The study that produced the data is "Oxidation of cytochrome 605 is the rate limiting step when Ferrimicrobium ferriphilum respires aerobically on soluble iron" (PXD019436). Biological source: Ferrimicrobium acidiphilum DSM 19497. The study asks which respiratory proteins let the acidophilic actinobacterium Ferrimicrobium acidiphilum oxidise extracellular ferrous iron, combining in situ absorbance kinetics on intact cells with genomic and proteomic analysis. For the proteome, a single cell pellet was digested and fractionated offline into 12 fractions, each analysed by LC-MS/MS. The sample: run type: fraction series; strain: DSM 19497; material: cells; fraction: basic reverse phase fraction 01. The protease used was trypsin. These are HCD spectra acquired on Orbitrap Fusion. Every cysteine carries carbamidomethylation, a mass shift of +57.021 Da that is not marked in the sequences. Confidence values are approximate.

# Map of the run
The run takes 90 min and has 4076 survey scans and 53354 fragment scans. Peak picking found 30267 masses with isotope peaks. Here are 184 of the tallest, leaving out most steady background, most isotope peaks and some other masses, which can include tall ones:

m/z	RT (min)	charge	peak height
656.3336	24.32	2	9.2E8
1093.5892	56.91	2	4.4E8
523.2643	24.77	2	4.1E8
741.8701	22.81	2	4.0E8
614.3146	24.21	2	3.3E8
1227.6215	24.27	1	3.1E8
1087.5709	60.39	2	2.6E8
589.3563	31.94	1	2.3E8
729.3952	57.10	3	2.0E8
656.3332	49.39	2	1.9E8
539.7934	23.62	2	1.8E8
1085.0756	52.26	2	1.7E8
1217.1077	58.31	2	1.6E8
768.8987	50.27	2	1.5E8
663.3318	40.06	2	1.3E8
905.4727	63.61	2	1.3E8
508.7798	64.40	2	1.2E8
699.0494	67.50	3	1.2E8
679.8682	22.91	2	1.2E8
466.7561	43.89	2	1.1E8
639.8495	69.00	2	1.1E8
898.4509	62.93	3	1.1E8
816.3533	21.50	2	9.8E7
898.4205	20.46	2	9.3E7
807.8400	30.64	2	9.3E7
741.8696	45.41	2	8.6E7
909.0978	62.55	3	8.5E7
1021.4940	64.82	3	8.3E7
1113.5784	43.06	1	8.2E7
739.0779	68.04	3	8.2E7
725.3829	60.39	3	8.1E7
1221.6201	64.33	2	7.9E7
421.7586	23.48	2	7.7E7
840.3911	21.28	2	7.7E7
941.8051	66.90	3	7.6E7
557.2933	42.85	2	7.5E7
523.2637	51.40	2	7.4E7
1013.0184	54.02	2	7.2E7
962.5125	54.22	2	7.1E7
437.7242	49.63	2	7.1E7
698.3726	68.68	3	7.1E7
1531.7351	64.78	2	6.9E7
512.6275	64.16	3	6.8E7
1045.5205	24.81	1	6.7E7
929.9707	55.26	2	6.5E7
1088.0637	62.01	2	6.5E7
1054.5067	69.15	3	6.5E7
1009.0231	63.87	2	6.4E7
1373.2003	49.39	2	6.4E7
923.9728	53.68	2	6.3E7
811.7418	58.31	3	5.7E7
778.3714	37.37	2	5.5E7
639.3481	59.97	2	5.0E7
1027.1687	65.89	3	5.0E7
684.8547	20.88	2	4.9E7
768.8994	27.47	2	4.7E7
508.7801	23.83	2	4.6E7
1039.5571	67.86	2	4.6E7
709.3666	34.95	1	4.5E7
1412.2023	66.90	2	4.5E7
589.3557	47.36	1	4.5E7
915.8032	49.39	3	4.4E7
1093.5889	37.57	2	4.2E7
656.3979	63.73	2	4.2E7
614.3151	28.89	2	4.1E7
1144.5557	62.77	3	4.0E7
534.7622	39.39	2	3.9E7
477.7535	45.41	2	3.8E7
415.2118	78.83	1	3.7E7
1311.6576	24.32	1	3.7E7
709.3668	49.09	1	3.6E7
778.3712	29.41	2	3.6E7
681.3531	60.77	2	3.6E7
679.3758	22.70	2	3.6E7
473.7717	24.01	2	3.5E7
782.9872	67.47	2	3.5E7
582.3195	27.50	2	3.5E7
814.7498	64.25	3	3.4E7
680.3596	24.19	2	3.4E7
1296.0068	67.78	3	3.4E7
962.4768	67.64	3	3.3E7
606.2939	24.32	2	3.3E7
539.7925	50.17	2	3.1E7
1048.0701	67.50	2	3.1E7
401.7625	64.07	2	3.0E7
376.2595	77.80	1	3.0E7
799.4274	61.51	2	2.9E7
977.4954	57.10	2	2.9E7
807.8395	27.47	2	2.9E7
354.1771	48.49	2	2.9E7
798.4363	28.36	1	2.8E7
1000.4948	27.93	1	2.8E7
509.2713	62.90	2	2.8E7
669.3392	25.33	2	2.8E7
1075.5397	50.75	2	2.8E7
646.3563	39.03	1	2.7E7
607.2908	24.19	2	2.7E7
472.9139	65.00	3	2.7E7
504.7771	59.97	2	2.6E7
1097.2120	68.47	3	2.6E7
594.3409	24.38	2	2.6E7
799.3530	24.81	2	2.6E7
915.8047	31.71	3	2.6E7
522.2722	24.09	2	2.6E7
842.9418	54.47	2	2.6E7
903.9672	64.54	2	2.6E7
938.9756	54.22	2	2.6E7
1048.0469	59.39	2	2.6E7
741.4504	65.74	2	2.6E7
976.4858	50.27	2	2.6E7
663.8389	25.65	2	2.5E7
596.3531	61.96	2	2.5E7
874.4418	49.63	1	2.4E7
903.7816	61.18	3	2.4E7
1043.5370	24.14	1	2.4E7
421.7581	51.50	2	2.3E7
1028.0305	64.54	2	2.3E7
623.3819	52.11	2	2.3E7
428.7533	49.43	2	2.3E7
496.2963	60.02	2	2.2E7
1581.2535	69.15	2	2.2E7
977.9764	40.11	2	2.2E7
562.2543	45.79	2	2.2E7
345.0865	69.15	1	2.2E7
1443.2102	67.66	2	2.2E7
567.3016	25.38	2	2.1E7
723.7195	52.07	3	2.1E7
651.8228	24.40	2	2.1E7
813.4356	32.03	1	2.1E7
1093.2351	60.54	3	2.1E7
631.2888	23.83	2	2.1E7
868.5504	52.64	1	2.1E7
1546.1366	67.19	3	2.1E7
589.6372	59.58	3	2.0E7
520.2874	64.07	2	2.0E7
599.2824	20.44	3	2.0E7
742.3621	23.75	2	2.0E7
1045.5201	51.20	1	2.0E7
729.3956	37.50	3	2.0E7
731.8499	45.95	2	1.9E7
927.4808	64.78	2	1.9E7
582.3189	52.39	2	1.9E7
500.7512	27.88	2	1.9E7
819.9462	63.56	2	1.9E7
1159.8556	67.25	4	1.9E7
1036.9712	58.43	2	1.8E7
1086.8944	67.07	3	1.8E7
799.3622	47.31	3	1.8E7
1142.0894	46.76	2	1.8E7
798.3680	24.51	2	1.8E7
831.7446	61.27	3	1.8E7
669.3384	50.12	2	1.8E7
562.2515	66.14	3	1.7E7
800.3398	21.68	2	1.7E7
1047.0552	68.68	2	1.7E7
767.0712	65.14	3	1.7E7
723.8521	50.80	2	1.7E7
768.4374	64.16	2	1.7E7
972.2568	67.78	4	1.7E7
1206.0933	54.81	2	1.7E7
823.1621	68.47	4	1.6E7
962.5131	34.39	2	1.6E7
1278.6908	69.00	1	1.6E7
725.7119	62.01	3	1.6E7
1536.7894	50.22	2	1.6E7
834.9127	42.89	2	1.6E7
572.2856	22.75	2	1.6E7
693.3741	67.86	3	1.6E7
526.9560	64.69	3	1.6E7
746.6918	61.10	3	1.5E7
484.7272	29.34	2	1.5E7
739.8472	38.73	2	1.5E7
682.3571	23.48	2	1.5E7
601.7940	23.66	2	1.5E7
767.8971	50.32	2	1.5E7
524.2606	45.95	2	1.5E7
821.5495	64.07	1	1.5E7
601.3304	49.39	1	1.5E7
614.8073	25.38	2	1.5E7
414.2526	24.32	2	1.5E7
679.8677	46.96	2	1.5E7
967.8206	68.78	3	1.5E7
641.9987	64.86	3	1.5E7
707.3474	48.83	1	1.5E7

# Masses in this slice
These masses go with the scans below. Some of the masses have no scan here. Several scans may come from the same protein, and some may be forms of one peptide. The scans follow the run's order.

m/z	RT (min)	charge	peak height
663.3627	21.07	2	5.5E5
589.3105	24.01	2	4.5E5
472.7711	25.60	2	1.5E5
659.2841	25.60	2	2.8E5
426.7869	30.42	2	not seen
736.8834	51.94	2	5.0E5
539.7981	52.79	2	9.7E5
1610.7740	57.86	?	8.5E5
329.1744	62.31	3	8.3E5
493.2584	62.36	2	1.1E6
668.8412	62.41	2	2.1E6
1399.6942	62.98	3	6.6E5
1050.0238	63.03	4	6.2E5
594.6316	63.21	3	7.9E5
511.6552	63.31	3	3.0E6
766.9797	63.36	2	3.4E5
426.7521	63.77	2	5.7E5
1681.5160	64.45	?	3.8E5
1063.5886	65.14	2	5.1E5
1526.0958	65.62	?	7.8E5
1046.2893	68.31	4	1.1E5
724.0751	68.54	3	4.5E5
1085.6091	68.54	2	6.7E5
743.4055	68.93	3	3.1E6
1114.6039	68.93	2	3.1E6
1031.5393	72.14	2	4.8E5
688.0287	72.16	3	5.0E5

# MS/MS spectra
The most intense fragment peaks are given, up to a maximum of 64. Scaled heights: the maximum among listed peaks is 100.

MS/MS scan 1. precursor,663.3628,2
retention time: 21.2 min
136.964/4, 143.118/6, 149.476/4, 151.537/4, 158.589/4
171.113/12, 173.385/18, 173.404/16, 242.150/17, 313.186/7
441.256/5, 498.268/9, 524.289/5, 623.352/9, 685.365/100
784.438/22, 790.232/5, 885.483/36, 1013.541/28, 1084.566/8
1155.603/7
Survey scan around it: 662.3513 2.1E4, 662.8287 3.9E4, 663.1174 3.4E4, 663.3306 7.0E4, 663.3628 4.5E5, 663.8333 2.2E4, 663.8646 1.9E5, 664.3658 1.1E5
Leading candidate: AVAAQTVPNPTTR (99%)
Source protein: alpha-amylase (FEAC_27480, A0A0D8FQG2)
Peak annotations:
- y6, 685.365
- y7, 784.438
- y8, 885.483
- y9, 1013.541
- y10, 1084.566
- y11, 1155.603
- b2, 171.113
- b3, 242.150
- b4, 313.186
- y9-H2O++, 498.268
- b6-H2O, 524.289
- b7-H2O, 623.352
- a2, 143.118

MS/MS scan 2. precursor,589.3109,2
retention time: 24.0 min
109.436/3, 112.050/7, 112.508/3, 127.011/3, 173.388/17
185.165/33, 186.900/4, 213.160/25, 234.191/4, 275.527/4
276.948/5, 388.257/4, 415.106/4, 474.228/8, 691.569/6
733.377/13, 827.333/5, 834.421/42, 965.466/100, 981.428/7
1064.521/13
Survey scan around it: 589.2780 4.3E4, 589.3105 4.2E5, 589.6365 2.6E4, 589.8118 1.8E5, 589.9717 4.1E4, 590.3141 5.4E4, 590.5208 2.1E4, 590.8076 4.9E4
Leading candidate: IVMTTEDGIAK (99%)
Source protein: Protein translocase subunit SecA (secA, A0A0D8FVV7)
Peak annotations:
- y4, 388.257
- y7, 733.377
- y8, 834.421
- y9, 965.466
- y10, 1064.521
- b2, 213.160
- y9-H2O++, 474.228
- a2, 185.165

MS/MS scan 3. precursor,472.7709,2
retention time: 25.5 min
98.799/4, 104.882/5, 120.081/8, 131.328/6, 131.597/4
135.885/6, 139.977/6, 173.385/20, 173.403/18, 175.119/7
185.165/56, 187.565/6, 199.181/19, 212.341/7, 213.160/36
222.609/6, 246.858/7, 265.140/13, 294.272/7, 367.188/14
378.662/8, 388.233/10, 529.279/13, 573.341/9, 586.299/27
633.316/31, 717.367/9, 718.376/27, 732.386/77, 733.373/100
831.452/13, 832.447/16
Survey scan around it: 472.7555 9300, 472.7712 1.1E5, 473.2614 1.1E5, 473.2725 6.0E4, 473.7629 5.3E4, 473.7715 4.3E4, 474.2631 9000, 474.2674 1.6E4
Leading candidate: IVVNMGVGR (99%)
Source protein: Large ribosomal subunit protein uL5 (rplE, A0A0D8FXN9)
Peak annotations:
- y1, 175.119
- y4, 388.233
- y6, 633.316
- y7, 732.386
- y8, 831.452
- b2, 213.160
- a2, 185.165

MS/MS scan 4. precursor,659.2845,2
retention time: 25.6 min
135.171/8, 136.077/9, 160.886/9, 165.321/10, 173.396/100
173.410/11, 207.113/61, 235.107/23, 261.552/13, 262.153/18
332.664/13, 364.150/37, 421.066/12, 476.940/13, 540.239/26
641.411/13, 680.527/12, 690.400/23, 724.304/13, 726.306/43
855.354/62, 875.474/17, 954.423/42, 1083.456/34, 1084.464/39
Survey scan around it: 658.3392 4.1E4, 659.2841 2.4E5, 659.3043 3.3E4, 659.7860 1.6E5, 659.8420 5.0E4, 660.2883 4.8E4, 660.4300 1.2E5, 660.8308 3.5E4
Leading candidate: SFEVEGEYDSR (99%)
Source protein: Phosphoribosylformylglycinamidine synthase subunit PurS (purS, A0A0D8FVY1)
Peak annotations:
- y2, 262.153
- y4, 540.239
- y6, 726.306
- y7, 855.354
- y8, 954.423
- y9, 1083.456
- b2, 235.107
- b3, 364.150
- a2, 207.113
- imm Y, 136.077
- y9 isotope, 1084.464

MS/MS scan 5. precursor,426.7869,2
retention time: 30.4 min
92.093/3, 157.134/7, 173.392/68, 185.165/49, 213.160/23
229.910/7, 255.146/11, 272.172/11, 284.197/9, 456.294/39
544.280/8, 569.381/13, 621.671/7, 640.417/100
Leading candidate: LVAIAIPR (99%)
Source protein: Large ribosomal subunit protein uL5 (rplE, A0A0D8FXN9)
Peak annotations:
- y2, 272.172
- y4, 456.294
- y5, 569.381
- y6, 640.417
- b2, 213.160
- b3, 284.197
- y2-NH3, 255.146
- a2, 185.165

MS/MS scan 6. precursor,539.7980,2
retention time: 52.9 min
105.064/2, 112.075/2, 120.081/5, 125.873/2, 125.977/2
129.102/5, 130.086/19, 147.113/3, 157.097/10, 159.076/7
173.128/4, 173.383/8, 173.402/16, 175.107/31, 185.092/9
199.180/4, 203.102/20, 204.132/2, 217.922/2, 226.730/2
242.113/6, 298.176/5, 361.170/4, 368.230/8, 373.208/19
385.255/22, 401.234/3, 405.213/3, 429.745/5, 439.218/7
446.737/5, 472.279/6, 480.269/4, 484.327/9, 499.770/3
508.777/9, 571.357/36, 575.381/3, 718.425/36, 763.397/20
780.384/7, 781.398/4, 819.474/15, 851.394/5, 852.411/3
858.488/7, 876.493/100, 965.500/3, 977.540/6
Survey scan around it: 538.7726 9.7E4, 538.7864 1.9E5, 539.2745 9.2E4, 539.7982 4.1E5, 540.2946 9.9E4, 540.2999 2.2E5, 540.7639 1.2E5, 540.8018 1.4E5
Leading candidate: TTGTFSVPIR (99%)
Source protein: Large ribosomal subunit protein bL9 (rplI, A0A0D8FVP4)
Peak annotations:
- y3, 385.255
- y4, 484.327
- y5, 571.357
- y6, 718.425
- y7, 819.474
- y8, 876.493
- y9, 977.540
- b2, 203.102
- b4, 361.170
- y3-NH3, 368.230
- y7-H2O++, 401.234
- y8-H2O, 858.488
- y8-H2O++, 429.745
- y9-H2O++, 480.269
- b2-H2O, 185.092
- b3-H2O, 242.113
- a2, 175.107
- internal TG, 159.076
- imm F, 120.081

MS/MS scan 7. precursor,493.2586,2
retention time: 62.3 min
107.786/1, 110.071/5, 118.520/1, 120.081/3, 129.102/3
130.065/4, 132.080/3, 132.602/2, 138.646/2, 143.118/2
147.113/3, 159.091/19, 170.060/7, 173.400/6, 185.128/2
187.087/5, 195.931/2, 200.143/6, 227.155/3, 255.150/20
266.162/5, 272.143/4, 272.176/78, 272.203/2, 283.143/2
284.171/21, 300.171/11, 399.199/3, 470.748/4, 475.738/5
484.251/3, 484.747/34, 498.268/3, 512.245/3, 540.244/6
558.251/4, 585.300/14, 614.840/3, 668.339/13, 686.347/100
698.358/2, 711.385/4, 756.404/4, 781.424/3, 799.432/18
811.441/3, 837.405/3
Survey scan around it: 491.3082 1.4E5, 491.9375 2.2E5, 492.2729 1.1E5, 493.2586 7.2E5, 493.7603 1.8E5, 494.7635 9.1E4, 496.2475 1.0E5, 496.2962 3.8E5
Leading candidate: WITSVDHK (99%)
Source protein: Cytochrome c oxidase subunit 1 (ctaD1, A0A0D8FWS3)
Peak annotations:
- y1, 147.113
- y2, 284.171
- y3, 399.199
- y4, 498.268
- y5, 585.300
- y6, 686.347
- y7, 799.432
- b2, 300.171
- y1-H2O, 129.102
- y2-H2O, 266.162
- y6-H2O, 668.339
- y7-H2O, 781.424
- a2, 272.176
- precursor-H2O++, 484.251
- precursor-NH3++, 484.747
- imm H, 110.071
- imm W, 159.091

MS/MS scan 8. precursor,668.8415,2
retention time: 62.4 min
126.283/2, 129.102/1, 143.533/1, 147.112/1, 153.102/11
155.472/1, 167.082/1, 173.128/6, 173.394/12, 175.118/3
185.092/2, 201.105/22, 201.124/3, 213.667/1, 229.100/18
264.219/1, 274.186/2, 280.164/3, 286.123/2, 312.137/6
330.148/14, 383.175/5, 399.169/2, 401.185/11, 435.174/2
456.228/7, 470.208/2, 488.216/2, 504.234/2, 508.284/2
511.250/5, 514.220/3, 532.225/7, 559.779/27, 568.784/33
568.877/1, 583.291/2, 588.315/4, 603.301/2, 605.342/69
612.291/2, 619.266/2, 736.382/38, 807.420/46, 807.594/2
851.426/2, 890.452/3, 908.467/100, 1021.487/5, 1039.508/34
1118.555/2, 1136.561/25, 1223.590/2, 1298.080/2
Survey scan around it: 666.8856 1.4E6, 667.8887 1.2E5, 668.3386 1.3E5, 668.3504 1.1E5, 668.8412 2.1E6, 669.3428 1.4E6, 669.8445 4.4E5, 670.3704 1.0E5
Leading candidate: LSPMTAMPSFVR (99%)
Source protein: Uncharacterized protein (FEAC_24890, A0A0D8FRP0)
Peak annotations:
- y1, 175.118
- y2, 274.186
- y4, 508.284
- y5, 605.342
- y6, 736.382
- y7, 807.420
- y8, 908.467
- y9, 1039.508
- y10, 1136.561
- y10++, 568.784
- y11, 1223.590
- b2, 201.124
- y5-NH3, 588.315
- y8-H2O, 890.452
- y9-H2O, 1021.487
- y9-H2O++, 511.250
- y10-H2O, 1118.555
- y10-H2O++, 559.779
- y11-H2O++, 603.301
- b3-H2O, 280.164
- b6-H2O, 583.291
- a2, 173.128
- internal SP-H2O, 167.082
- internal SP, 185.092
- internal PM-CO, 201.105
- internal PM, 229.100
- internal PMT-H2O, 312.137
- internal PMT, 330.148
- internal PMTA, 401.185
- internal MTAM, 435.174
- internal PMTAM, 532.225

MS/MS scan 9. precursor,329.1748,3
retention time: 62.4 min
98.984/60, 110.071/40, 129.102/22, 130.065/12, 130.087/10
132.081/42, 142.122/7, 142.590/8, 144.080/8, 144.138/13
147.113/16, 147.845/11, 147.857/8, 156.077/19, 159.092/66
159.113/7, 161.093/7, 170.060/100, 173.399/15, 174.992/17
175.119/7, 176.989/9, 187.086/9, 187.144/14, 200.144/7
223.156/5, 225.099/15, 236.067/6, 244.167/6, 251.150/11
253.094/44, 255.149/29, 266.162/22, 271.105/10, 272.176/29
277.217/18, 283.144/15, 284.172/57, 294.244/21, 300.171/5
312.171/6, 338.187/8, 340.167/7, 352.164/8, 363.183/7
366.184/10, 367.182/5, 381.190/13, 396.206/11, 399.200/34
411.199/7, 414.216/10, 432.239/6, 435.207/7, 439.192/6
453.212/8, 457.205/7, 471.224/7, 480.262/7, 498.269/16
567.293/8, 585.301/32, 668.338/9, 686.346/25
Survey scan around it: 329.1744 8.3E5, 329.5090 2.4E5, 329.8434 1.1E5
Same neutral mass as scan 7, in a different charge state and at about the same time. The peaks in common include scan 7's b2, y1, y2, y3, y4, y5 and y6.
Leading candidate: WITSVDHK (99%)
Source protein: Cytochrome c oxidase subunit 1 (ctaD1, A0A0D8FWS3)
Peak annotations:
- y1, 147.113
- y2, 284.172
- y2++, 142.590
- y3, 399.200
- y4, 498.269
- y5, 585.301
- y6, 686.346
- b2, 300.171
- y1-H2O, 129.102
- y1-NH3, 130.087
- y2-H2O, 266.162
- y3-H2O, 381.190
- y4-H2O, 480.262
- y5-H2O, 567.293
- y6-H2O, 668.338
- b7-H2O++, 411.199
- a2, 272.176
- internal VDH, 352.164
- internal SVDH, 439.192
- imm H, 110.071
- imm W, 159.092

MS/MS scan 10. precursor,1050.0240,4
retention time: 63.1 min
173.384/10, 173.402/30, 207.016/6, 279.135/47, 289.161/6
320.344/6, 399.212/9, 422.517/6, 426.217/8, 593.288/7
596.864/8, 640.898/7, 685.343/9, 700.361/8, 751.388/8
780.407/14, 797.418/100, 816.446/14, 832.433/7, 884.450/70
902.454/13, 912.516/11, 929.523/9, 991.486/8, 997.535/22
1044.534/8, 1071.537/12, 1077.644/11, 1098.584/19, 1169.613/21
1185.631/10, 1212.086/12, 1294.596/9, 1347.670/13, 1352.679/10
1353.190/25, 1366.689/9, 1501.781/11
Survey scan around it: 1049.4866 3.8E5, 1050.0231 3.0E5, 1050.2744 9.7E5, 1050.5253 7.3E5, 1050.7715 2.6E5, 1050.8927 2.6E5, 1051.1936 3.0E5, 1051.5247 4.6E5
Leading candidate: QLSTATTILQQDEAYCTLAVNSDLYNLATLSPPNDLNK via the M+1 peak (90%)
Source protein: Uncharacterized protein (FEAC_24890, A0A0D8FRP0)
Peak annotations:
- y6, 700.361
- y7, 797.418
- y7++, 399.212
- y8, 884.450
- y9, 997.535
- y10, 1098.584
- y11, 1169.613
- y14++, 780.407
- y19++, 1044.534
- b8, 816.446
- b9, 929.523
- b11, 1185.631
- y20-NH3++, 1071.537
- b7-H2O, 685.343
- b9-NH3, 912.516

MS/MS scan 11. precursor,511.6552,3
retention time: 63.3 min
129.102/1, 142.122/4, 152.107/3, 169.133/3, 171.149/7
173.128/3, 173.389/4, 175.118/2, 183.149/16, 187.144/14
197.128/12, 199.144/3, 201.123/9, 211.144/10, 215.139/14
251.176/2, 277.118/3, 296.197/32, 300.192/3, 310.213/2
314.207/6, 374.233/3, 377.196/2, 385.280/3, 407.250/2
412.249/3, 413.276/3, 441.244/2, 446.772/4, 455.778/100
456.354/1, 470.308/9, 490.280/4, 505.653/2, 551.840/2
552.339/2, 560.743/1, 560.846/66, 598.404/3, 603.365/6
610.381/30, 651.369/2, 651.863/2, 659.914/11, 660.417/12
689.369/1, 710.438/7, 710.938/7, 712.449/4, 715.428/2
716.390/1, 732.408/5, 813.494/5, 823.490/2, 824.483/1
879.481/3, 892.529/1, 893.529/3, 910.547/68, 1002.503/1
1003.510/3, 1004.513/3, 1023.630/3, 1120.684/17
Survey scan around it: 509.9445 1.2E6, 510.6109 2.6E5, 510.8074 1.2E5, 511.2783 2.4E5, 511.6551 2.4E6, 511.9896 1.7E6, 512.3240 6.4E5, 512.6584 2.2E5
Leading candidate: LTVVPIPTNKPVVR (99%)
Source protein: Protein translocase subunit SecA (secA, A0A0D8FVV7)
Peak annotations:
- y1, 175.118
- y4, 470.308
- y5, 598.404
- y6, 712.449
- y7, 813.494
- y7++, 407.250
- y8, 910.547
- y8++, 455.778
- y9, 1023.630
- y10, 1120.684
- y10++, 560.846
- y11++, 610.381
- y12++, 659.914
- y13++, 710.438
- b2, 215.139
- b3, 314.207
- b4, 413.276
- y8-H2O, 892.529
- y8-NH3, 893.529
- y8-H2O++, 446.772
- y10-H2O++, 551.840
- b2-H2O, 197.128
- b3-H2O, 296.197
- a2, 187.144
- a4, 385.280
- precursor-H2O+++, 505.653
- internal VV-CO, 171.149
- internal TV-CO, 173.128
- internal PI-CO, 183.149
- internal VV, 199.144
- internal TV, 201.123
- internal PI, 211.144
- internal TVV, 300.192
- internal VPI, 310.213
- internal PTNK, 441.244
- y10-H2O++ isotope, 552.339
- y12++ isotope, 660.417
- y13++ isotope, 710.938

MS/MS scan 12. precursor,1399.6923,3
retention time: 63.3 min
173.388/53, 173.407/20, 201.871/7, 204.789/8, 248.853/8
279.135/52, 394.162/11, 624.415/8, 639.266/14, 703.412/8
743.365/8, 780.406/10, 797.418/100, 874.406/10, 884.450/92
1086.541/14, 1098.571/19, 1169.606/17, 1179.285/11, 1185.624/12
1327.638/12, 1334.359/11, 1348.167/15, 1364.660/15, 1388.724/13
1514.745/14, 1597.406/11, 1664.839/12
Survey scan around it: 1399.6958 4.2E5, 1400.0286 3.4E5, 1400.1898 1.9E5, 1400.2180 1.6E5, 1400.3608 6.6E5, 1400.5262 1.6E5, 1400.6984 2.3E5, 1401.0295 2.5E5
Leading candidate: QLSTATTILQQDEAYCTLAVN(deam)SDLYNLATLSPPNDLNK (20%); alternatively QLSTATTILQQDEAYCTLAVNSDLYN(deam)LATLSPPNDLNK (15%); alternatively QLSTATTILQQDEAYCTLAVNSDLYNLATLSPPNDLNK via the M+1 peak (10%); alternatively QLSTATTILQ(deam)QDEAYCTLAVNSDLYNLATLSPPNDLNK (5%)
The 1 Da shift has two readings: isotope or deamidation.
Source protein: Uncharacterized protein (FEAC_24890, A0A0D8FRP0), if the peptide is right
Peak annotations (top candidate):
- y7, 797.418
- y8, 884.450
- y10, 1098.571
- y11, 1169.606
- y14++, 780.406
- b11, 1185.624

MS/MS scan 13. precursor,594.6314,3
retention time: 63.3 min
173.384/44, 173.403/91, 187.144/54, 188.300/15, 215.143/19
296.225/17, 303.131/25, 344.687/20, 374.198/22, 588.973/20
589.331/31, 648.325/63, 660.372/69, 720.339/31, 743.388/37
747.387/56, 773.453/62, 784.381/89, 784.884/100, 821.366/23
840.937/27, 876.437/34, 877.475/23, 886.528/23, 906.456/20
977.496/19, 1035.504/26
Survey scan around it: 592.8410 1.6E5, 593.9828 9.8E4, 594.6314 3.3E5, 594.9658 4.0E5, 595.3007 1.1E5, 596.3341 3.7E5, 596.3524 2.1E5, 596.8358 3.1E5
Leading candidate: TLKEGVDYEVDEEKK (90%)
Source protein: Protein translocase subunit SecA (secA, A0A0D8FVV7)
Peak annotations:
- y5, 648.325
- y6, 747.387
- y6++, 374.198
- y7, 876.437
- y12++, 720.339
- y13++, 784.381
- b2, 215.143
- b7, 743.388
- b8, 906.456
- b9, 1035.504
- a2, 187.144
- y13++ isotope, 784.884

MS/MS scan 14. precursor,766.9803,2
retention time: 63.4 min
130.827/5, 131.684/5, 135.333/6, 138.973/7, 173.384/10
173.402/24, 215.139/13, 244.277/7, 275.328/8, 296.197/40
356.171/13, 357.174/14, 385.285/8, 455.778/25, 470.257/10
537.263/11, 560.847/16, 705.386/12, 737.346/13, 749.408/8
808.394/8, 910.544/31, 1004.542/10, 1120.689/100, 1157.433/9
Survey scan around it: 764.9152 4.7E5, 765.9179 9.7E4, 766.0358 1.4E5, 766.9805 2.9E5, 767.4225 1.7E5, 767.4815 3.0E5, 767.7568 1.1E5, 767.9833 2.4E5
The same neutral mass as scan 11, at another charge and at about the same time. Recurring here: scan 11's b2, y8, y8++, y10 and y10++.
Leading candidate: LTVVPIPTNKPVVR (60%)
Source protein: Protein translocase subunit SecA (secA, A0A0D8FVV7), if the peptide is right
Peak annotations:
- y8, 910.544
- y8++, 455.778
- y10, 1120.689
- y10++, 560.847
- b2, 215.139
- b3-H2O, 296.197

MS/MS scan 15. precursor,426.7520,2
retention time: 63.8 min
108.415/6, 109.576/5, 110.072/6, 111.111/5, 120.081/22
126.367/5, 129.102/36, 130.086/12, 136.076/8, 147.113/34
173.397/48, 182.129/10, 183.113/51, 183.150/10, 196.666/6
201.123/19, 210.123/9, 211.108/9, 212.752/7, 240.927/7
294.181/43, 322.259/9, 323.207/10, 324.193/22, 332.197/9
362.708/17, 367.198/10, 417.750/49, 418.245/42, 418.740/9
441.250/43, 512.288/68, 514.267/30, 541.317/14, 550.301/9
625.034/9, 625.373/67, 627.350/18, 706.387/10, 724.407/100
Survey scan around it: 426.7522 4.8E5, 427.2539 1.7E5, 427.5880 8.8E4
Leading candidate: KPIFGYK (90%); alternatively QVLAFFK (5%)
The evidence is split between these peptides.
Source protein: Cytochrome c oxidase subunit 1 (ctaD1, A0A0D8FWS3)
Peak annotations (top candidate):
- y1, 147.113
- y3, 367.198
- y4, 514.267
- y5, 627.350
- y6, 724.407
- y6++, 362.708
- b6, 706.387
- y1-H2O, 129.102
- y1-NH3, 130.086
- precursor-H2O++, 417.750
- precursor-NH3++, 418.245
- imm F, 120.081
- imm Y, 136.076

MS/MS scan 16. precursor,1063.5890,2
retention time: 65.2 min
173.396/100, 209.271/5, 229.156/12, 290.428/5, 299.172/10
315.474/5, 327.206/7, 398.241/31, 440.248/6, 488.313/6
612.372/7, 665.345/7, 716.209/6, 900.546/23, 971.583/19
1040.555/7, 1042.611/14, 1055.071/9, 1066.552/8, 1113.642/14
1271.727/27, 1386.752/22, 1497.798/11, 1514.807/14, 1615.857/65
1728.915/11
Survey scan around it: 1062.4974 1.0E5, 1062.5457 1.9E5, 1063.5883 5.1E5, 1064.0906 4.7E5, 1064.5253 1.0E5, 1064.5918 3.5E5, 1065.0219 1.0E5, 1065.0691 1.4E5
Leading candidate: VLNAITQDGTAAAGLELLLDK (99%)
Source protein: Transcription termination factor Rho (rho, A0A0D8FWA6)
Peak annotations:
- y4, 488.313
- y8, 900.546
- y9, 971.583
- y10, 1042.611
- y11, 1113.642
- y13, 1271.727
- y14, 1386.752
- y15, 1514.807
- y16, 1615.857
- y17, 1728.915
- b3, 327.206
- b4, 398.241
- b6, 612.372
- y15-NH3, 1497.798
- b11-H2O, 1066.552
- precursor-NH3++, 1055.071
- internal LNA, 299.172

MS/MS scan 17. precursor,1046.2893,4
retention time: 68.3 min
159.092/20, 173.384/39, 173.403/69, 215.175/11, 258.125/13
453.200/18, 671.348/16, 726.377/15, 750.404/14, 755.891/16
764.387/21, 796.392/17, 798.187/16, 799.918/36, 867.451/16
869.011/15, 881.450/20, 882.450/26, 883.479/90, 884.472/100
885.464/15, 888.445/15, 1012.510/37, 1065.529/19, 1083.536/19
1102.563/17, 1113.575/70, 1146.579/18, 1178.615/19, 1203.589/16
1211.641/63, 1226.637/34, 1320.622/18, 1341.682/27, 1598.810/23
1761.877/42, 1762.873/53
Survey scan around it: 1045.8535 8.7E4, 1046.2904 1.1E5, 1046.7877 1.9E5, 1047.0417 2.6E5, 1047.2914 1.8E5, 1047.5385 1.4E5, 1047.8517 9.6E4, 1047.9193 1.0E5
Leading candidate: FNLTPVAHNLYAWAYPGAAGILADSETLLTQPNNQAAIR (60%)
Source protein: Uncharacterized protein (FEAC_24890, A0A0D8FRP0), if the peptide is right
Peak annotations:
- y8, 883.479
- b12, 1341.682
- b12++, 671.348
- b13++, 764.387
- b14, 1598.810
- b14++, 799.918
- b15, 1761.877
- b15++, 881.450
- b7-NH3, 726.377
- b13-NH3++, 755.891
- imm W, 159.092
- b15 isotope, 1762.873

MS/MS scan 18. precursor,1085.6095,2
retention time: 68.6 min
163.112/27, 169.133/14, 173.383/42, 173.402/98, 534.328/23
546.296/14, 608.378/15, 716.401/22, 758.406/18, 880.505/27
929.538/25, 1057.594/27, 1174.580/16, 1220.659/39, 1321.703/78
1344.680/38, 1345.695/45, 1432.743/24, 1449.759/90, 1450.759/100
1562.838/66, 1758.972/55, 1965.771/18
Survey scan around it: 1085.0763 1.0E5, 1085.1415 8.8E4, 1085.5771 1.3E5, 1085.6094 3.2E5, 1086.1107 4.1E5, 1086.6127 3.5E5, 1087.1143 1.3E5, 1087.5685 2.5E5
Leading candidate: LLANPVIQTYEIVAVEELR (90%)
Source protein: Phosphoribosylformylglycinamidine synthase subunit PurS (purS, A0A0D8FVY1)
Peak annotations:
- y4, 546.296
- y6, 716.401
- y9, 1057.594
- y10, 1220.659
- y11, 1321.703
- y12, 1449.759
- y13, 1562.838
- y15, 1758.972
- b6, 608.378
- y12-NH3, 1432.743
- y12 isotope, 1450.759

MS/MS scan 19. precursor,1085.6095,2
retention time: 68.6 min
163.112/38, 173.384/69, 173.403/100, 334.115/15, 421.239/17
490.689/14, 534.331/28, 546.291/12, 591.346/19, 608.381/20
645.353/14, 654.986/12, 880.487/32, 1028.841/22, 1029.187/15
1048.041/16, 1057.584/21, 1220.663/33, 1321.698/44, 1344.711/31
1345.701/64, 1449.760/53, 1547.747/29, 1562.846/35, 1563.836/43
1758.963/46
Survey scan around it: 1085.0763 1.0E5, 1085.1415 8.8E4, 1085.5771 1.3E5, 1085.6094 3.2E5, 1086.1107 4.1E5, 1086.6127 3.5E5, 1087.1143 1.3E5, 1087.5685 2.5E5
The same precursor as scan 18 and at about the same time. Shared peaks include that scan's b6, y4, y9, y10, y11, y12, y13 and y15.
Leading candidate: LLANPVIQTYEIVAVEELR (90%)
Source protein: Phosphoribosylformylglycinamidine synthase subunit PurS (purS, A0A0D8FVY1)
Peak annotations:
- y4, 546.291
- y5, 645.353
- y9, 1057.584
- y10, 1220.663
- y11, 1321.698
- y12, 1449.760
- y13, 1562.846
- y15, 1758.963
- b6, 608.381
- b6-NH3, 591.346
- y13 isotope, 1563.836

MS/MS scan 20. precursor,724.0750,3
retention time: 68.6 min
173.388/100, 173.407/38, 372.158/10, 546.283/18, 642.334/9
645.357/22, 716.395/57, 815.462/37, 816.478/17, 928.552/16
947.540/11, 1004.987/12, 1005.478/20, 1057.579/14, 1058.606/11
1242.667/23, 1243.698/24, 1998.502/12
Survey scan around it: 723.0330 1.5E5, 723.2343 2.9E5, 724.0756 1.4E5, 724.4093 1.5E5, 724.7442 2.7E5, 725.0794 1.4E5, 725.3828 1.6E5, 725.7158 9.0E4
Same neutral mass as scan 18, in a different charge state and at about the same time. The peaks in common include scan 18's y4, y6 and y9.
Leading candidate: LLANPVIQTYEIVAVEELR (90%)
Source protein: Phosphoribosylformylglycinamidine synthase subunit PurS (purS, A0A0D8FVY1)
Peak annotations:
- y4, 546.283
- y5, 645.357
- y6, 716.395
- y7, 815.462
- y8, 928.552
- y9, 1057.579
- b11, 1242.667

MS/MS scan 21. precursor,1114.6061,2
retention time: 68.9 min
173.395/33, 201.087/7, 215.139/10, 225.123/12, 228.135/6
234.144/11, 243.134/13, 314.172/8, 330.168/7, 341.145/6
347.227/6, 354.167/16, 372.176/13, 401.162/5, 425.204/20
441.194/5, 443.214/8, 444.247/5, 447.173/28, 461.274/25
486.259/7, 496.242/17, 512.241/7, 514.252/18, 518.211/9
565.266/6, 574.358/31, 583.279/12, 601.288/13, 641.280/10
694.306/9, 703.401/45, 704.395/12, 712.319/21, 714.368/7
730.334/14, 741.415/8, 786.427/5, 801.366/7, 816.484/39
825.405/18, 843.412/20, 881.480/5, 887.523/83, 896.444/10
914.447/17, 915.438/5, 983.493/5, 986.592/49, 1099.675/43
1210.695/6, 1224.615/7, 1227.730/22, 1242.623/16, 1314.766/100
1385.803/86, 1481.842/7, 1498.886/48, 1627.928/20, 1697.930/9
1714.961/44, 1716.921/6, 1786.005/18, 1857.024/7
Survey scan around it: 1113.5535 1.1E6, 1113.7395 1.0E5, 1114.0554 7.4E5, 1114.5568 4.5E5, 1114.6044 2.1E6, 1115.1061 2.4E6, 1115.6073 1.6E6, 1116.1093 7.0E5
Leading candidate: ELEAASELASQLVALEINLSK (99%)
Source protein: Large ribosomal subunit protein bL9 (rplI, A0A0D8FVP4)
Peak annotations:
- y2, 234.144
- y3, 347.227
- y4, 461.274
- y5, 574.358
- y6, 703.401
- y7, 816.484
- y8, 887.523
- y9, 986.592
- y10, 1099.675
- y11, 1227.730
- y12, 1314.766
- y13, 1385.803
- y14, 1498.886
- y15, 1627.928
- y16, 1714.961
- y17, 1786.005
- y18, 1857.024
- b2, 243.134
- b3, 372.176
- b4, 443.214
- b5, 514.252
- b6, 601.288
- b7, 730.334
- b8, 843.412
- b9, 914.447
- b12, 1242.623
- y4-NH3, 444.247
- y11-NH3, 1210.695
- y16-NH3, 1697.930
- b2-H2O, 225.123
- b3-H2O, 354.167
- b4-H2O, 425.204
- b5-H2O, 496.242
- b6-H2O, 583.279
- b7-H2O, 712.319
- b8-H2O, 825.405
- b9-H2O, 896.444
- b12-H2O, 1224.615
- a2, 215.139
- a5, 486.259
- internal EA, 201.087
- internal IN, 228.135
- internal LEA, 314.172
- internal SEL, 330.168

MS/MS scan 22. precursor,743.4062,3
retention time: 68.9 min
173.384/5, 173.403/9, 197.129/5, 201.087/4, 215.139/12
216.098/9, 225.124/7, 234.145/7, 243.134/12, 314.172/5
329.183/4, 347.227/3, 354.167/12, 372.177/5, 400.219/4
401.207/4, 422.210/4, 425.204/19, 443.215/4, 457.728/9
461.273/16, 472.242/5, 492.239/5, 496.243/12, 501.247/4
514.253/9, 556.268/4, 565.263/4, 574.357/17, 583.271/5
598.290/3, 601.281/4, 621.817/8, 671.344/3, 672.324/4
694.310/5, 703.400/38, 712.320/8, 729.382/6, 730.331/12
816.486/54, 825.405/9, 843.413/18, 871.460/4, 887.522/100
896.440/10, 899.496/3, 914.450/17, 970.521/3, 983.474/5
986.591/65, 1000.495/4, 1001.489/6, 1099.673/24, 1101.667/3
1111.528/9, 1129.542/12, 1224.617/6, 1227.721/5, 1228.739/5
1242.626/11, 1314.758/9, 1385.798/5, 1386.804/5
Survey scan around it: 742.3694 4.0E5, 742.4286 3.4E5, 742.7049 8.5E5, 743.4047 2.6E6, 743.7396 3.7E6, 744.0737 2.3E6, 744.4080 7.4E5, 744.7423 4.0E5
The same neutral mass as scan 21, at another charge and at about the same time. The peaks in common include that scan's y5, y6, y7, y8, y9, y10, y12 and y13.
Leading candidate: ELEAASELASQLVALEINLSK (99%)
Source protein: Large ribosomal subunit protein bL9 (rplI, A0A0D8FVP4)
Peak annotations:
- y2, 234.145
- y3, 347.227
- y4, 461.273
- y5, 574.357
- y6, 703.400
- y7, 816.486
- y8, 887.522
- y9, 986.591
- y10, 1099.673
- y12, 1314.758
- y13, 1385.798
- b2, 243.134
- b3, 372.177
- b4, 443.215
- b5, 514.253
- b6, 601.281
- b7, 730.331
- b8, 843.413
- b9, 914.450
- b10, 1001.489
- b11, 1129.542
- b12, 1242.626
- b2-H2O, 225.124
- b3-H2O, 354.167
- b4-H2O, 425.204
- b5-H2O, 496.243
- b6-H2O, 583.271
- b7-H2O, 712.320
- b8-H2O, 825.405
- b9-H2O, 896.440
- b10-H2O, 983.474
- b11-H2O, 1111.528
- b12-H2O, 1224.617
- a2, 215.139
- internal EA, 201.087
- internal SQ, 216.098
- internal LEA, 314.172
- internal SQL, 329.183
- internal LASQ, 400.219
- internal ASEL, 401.207
- y13 isotope, 1386.804

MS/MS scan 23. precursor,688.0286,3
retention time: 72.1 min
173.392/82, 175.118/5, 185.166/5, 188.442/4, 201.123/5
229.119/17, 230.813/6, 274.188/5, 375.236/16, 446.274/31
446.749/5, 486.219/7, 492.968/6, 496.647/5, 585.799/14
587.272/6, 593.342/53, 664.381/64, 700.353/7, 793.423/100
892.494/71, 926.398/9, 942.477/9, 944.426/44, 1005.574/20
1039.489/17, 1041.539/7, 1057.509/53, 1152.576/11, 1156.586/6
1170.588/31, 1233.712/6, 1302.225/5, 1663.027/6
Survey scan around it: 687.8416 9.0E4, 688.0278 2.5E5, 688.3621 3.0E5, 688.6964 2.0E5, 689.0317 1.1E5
Leading candidate: LDAGETLEDLLVEAFATVR (99%)
Source protein: Protein translocase subunit SecA (secA, A0A0D8FVV7)
Peak annotations:
- y1, 175.118
- y2, 274.188
- y3, 375.236
- y4, 446.274
- y5, 593.342
- y6, 664.381
- y7, 793.423
- y8, 892.494
- y8++, 446.749
- y9, 1005.574
- b2, 229.119
- b5, 486.219
- b6, 587.272
- b7, 700.353
- b9, 944.426
- b10, 1057.509
- b11, 1170.588
- b10-H2O, 1039.489
- b11-H2O, 1152.576
- a2, 201.123

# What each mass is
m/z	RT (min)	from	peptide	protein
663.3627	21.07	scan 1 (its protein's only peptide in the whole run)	AVAAQTVPNPTTR	alpha-amylase (A0A0D8FQG2) (rests on one peptide)
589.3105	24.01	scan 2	IVMTTEDGIAK	secA
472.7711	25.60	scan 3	IVVNMGVGR	rplE
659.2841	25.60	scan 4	SFEVEGEYDSR	purS
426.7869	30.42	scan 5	LVAIAIPR	rplE
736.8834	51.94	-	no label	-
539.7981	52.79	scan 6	TTGTFSVPIR	rplI
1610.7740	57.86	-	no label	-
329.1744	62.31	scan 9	WITSVDHK	ctaD1
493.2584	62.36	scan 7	WITSVDHK	ctaD1
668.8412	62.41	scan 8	LSPMTAMPSFVR	Uncharacterized protein (A0A0D8FRP0)
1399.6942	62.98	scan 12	QLSTATTILQQDEAYCTLAVN(deam)SDLYNLATLSPPNDLNK (only a guess)	Uncharacterized protein (A0A0D8FRP0), if the peptide is right
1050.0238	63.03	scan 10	QLSTATTILQQDEAYCTLAVNSDLYNLATLSPPNDLNK via the M+1 peak	Uncharacterized protein (A0A0D8FRP0)
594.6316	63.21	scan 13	TLKEGVDYEVDEEKK	secA
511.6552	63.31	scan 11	LTVVPIPTNKPVVR	secA
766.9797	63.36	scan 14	LTVVPIPTNKPVVR (uncertain)	secA, if the peptide is right
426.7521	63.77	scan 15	KPIFGYK	ctaD1
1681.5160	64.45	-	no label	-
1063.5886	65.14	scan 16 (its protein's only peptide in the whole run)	VLNAITQDGTAAAGLELLLDK	rho (rests on one peptide)
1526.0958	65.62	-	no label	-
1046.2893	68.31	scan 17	FNLTPVAHNLYAWAYPGAAGILADSETLLTQPNNQAAIR (uncertain)	Uncharacterized protein (A0A0D8FRP0), if the peptide is right
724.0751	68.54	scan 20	LLANPVIQTYEIVAVEELR	purS
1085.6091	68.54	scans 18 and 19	LLANPVIQTYEIVAVEELR	purS
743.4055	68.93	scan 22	ELEAASELASQLVALEINLSK	rplI
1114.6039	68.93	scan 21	ELEAASELASQLVALEINLSK	rplI
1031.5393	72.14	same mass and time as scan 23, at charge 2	LDAGETLEDLLVEAFATVR	secA
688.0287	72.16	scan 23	LDAGETLEDLLVEAFATVR	secA

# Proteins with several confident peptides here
- Scans 2, 11, 13 and 23: 4 peptides of Protein translocase subunit SecA (secA, A0A0D8FVV7). These scans cover residues 52-70, 244-269 and 388-401 of its 912 residues. Scan 14 may belong here too.
- Scans 3 and 5: 2 peptides of Large ribosomal subunit protein uL5 (rplE, A0A0D8FXN9). These scans cover residues 41-49 and 110-117 of its 189 residues.
- Scans 4, 18, 19 and 20: 2 peptides of Phosphoribosylformylglycinamidine synthase subunit PurS (purS, A0A0D8FVY1). These scans cover residues 43-53 and 67-85 of its 85 residues.
- Scans 6, 21 and 22: 2 peptides of Large ribosomal subunit protein bL9 (rplI, A0A0D8FVP4). These scans cover residues 61-81 and 123-132 of its 149 residues.
- Scans 7, 9 and 15: 2 peptides of Cytochrome c oxidase subunit 1 (ctaD1, A0A0D8FWS3). These scans cover residues 28-35 and 287-293 of its 562 residues.
- Scans 8 and 10: 2 peptides of Uncharacterized protein (FEAC_24890, A0A0D8FRP0). These scans cover residues 92-129 and 204-215 of its 218 residues. Scans 12 and 17 may belong here too.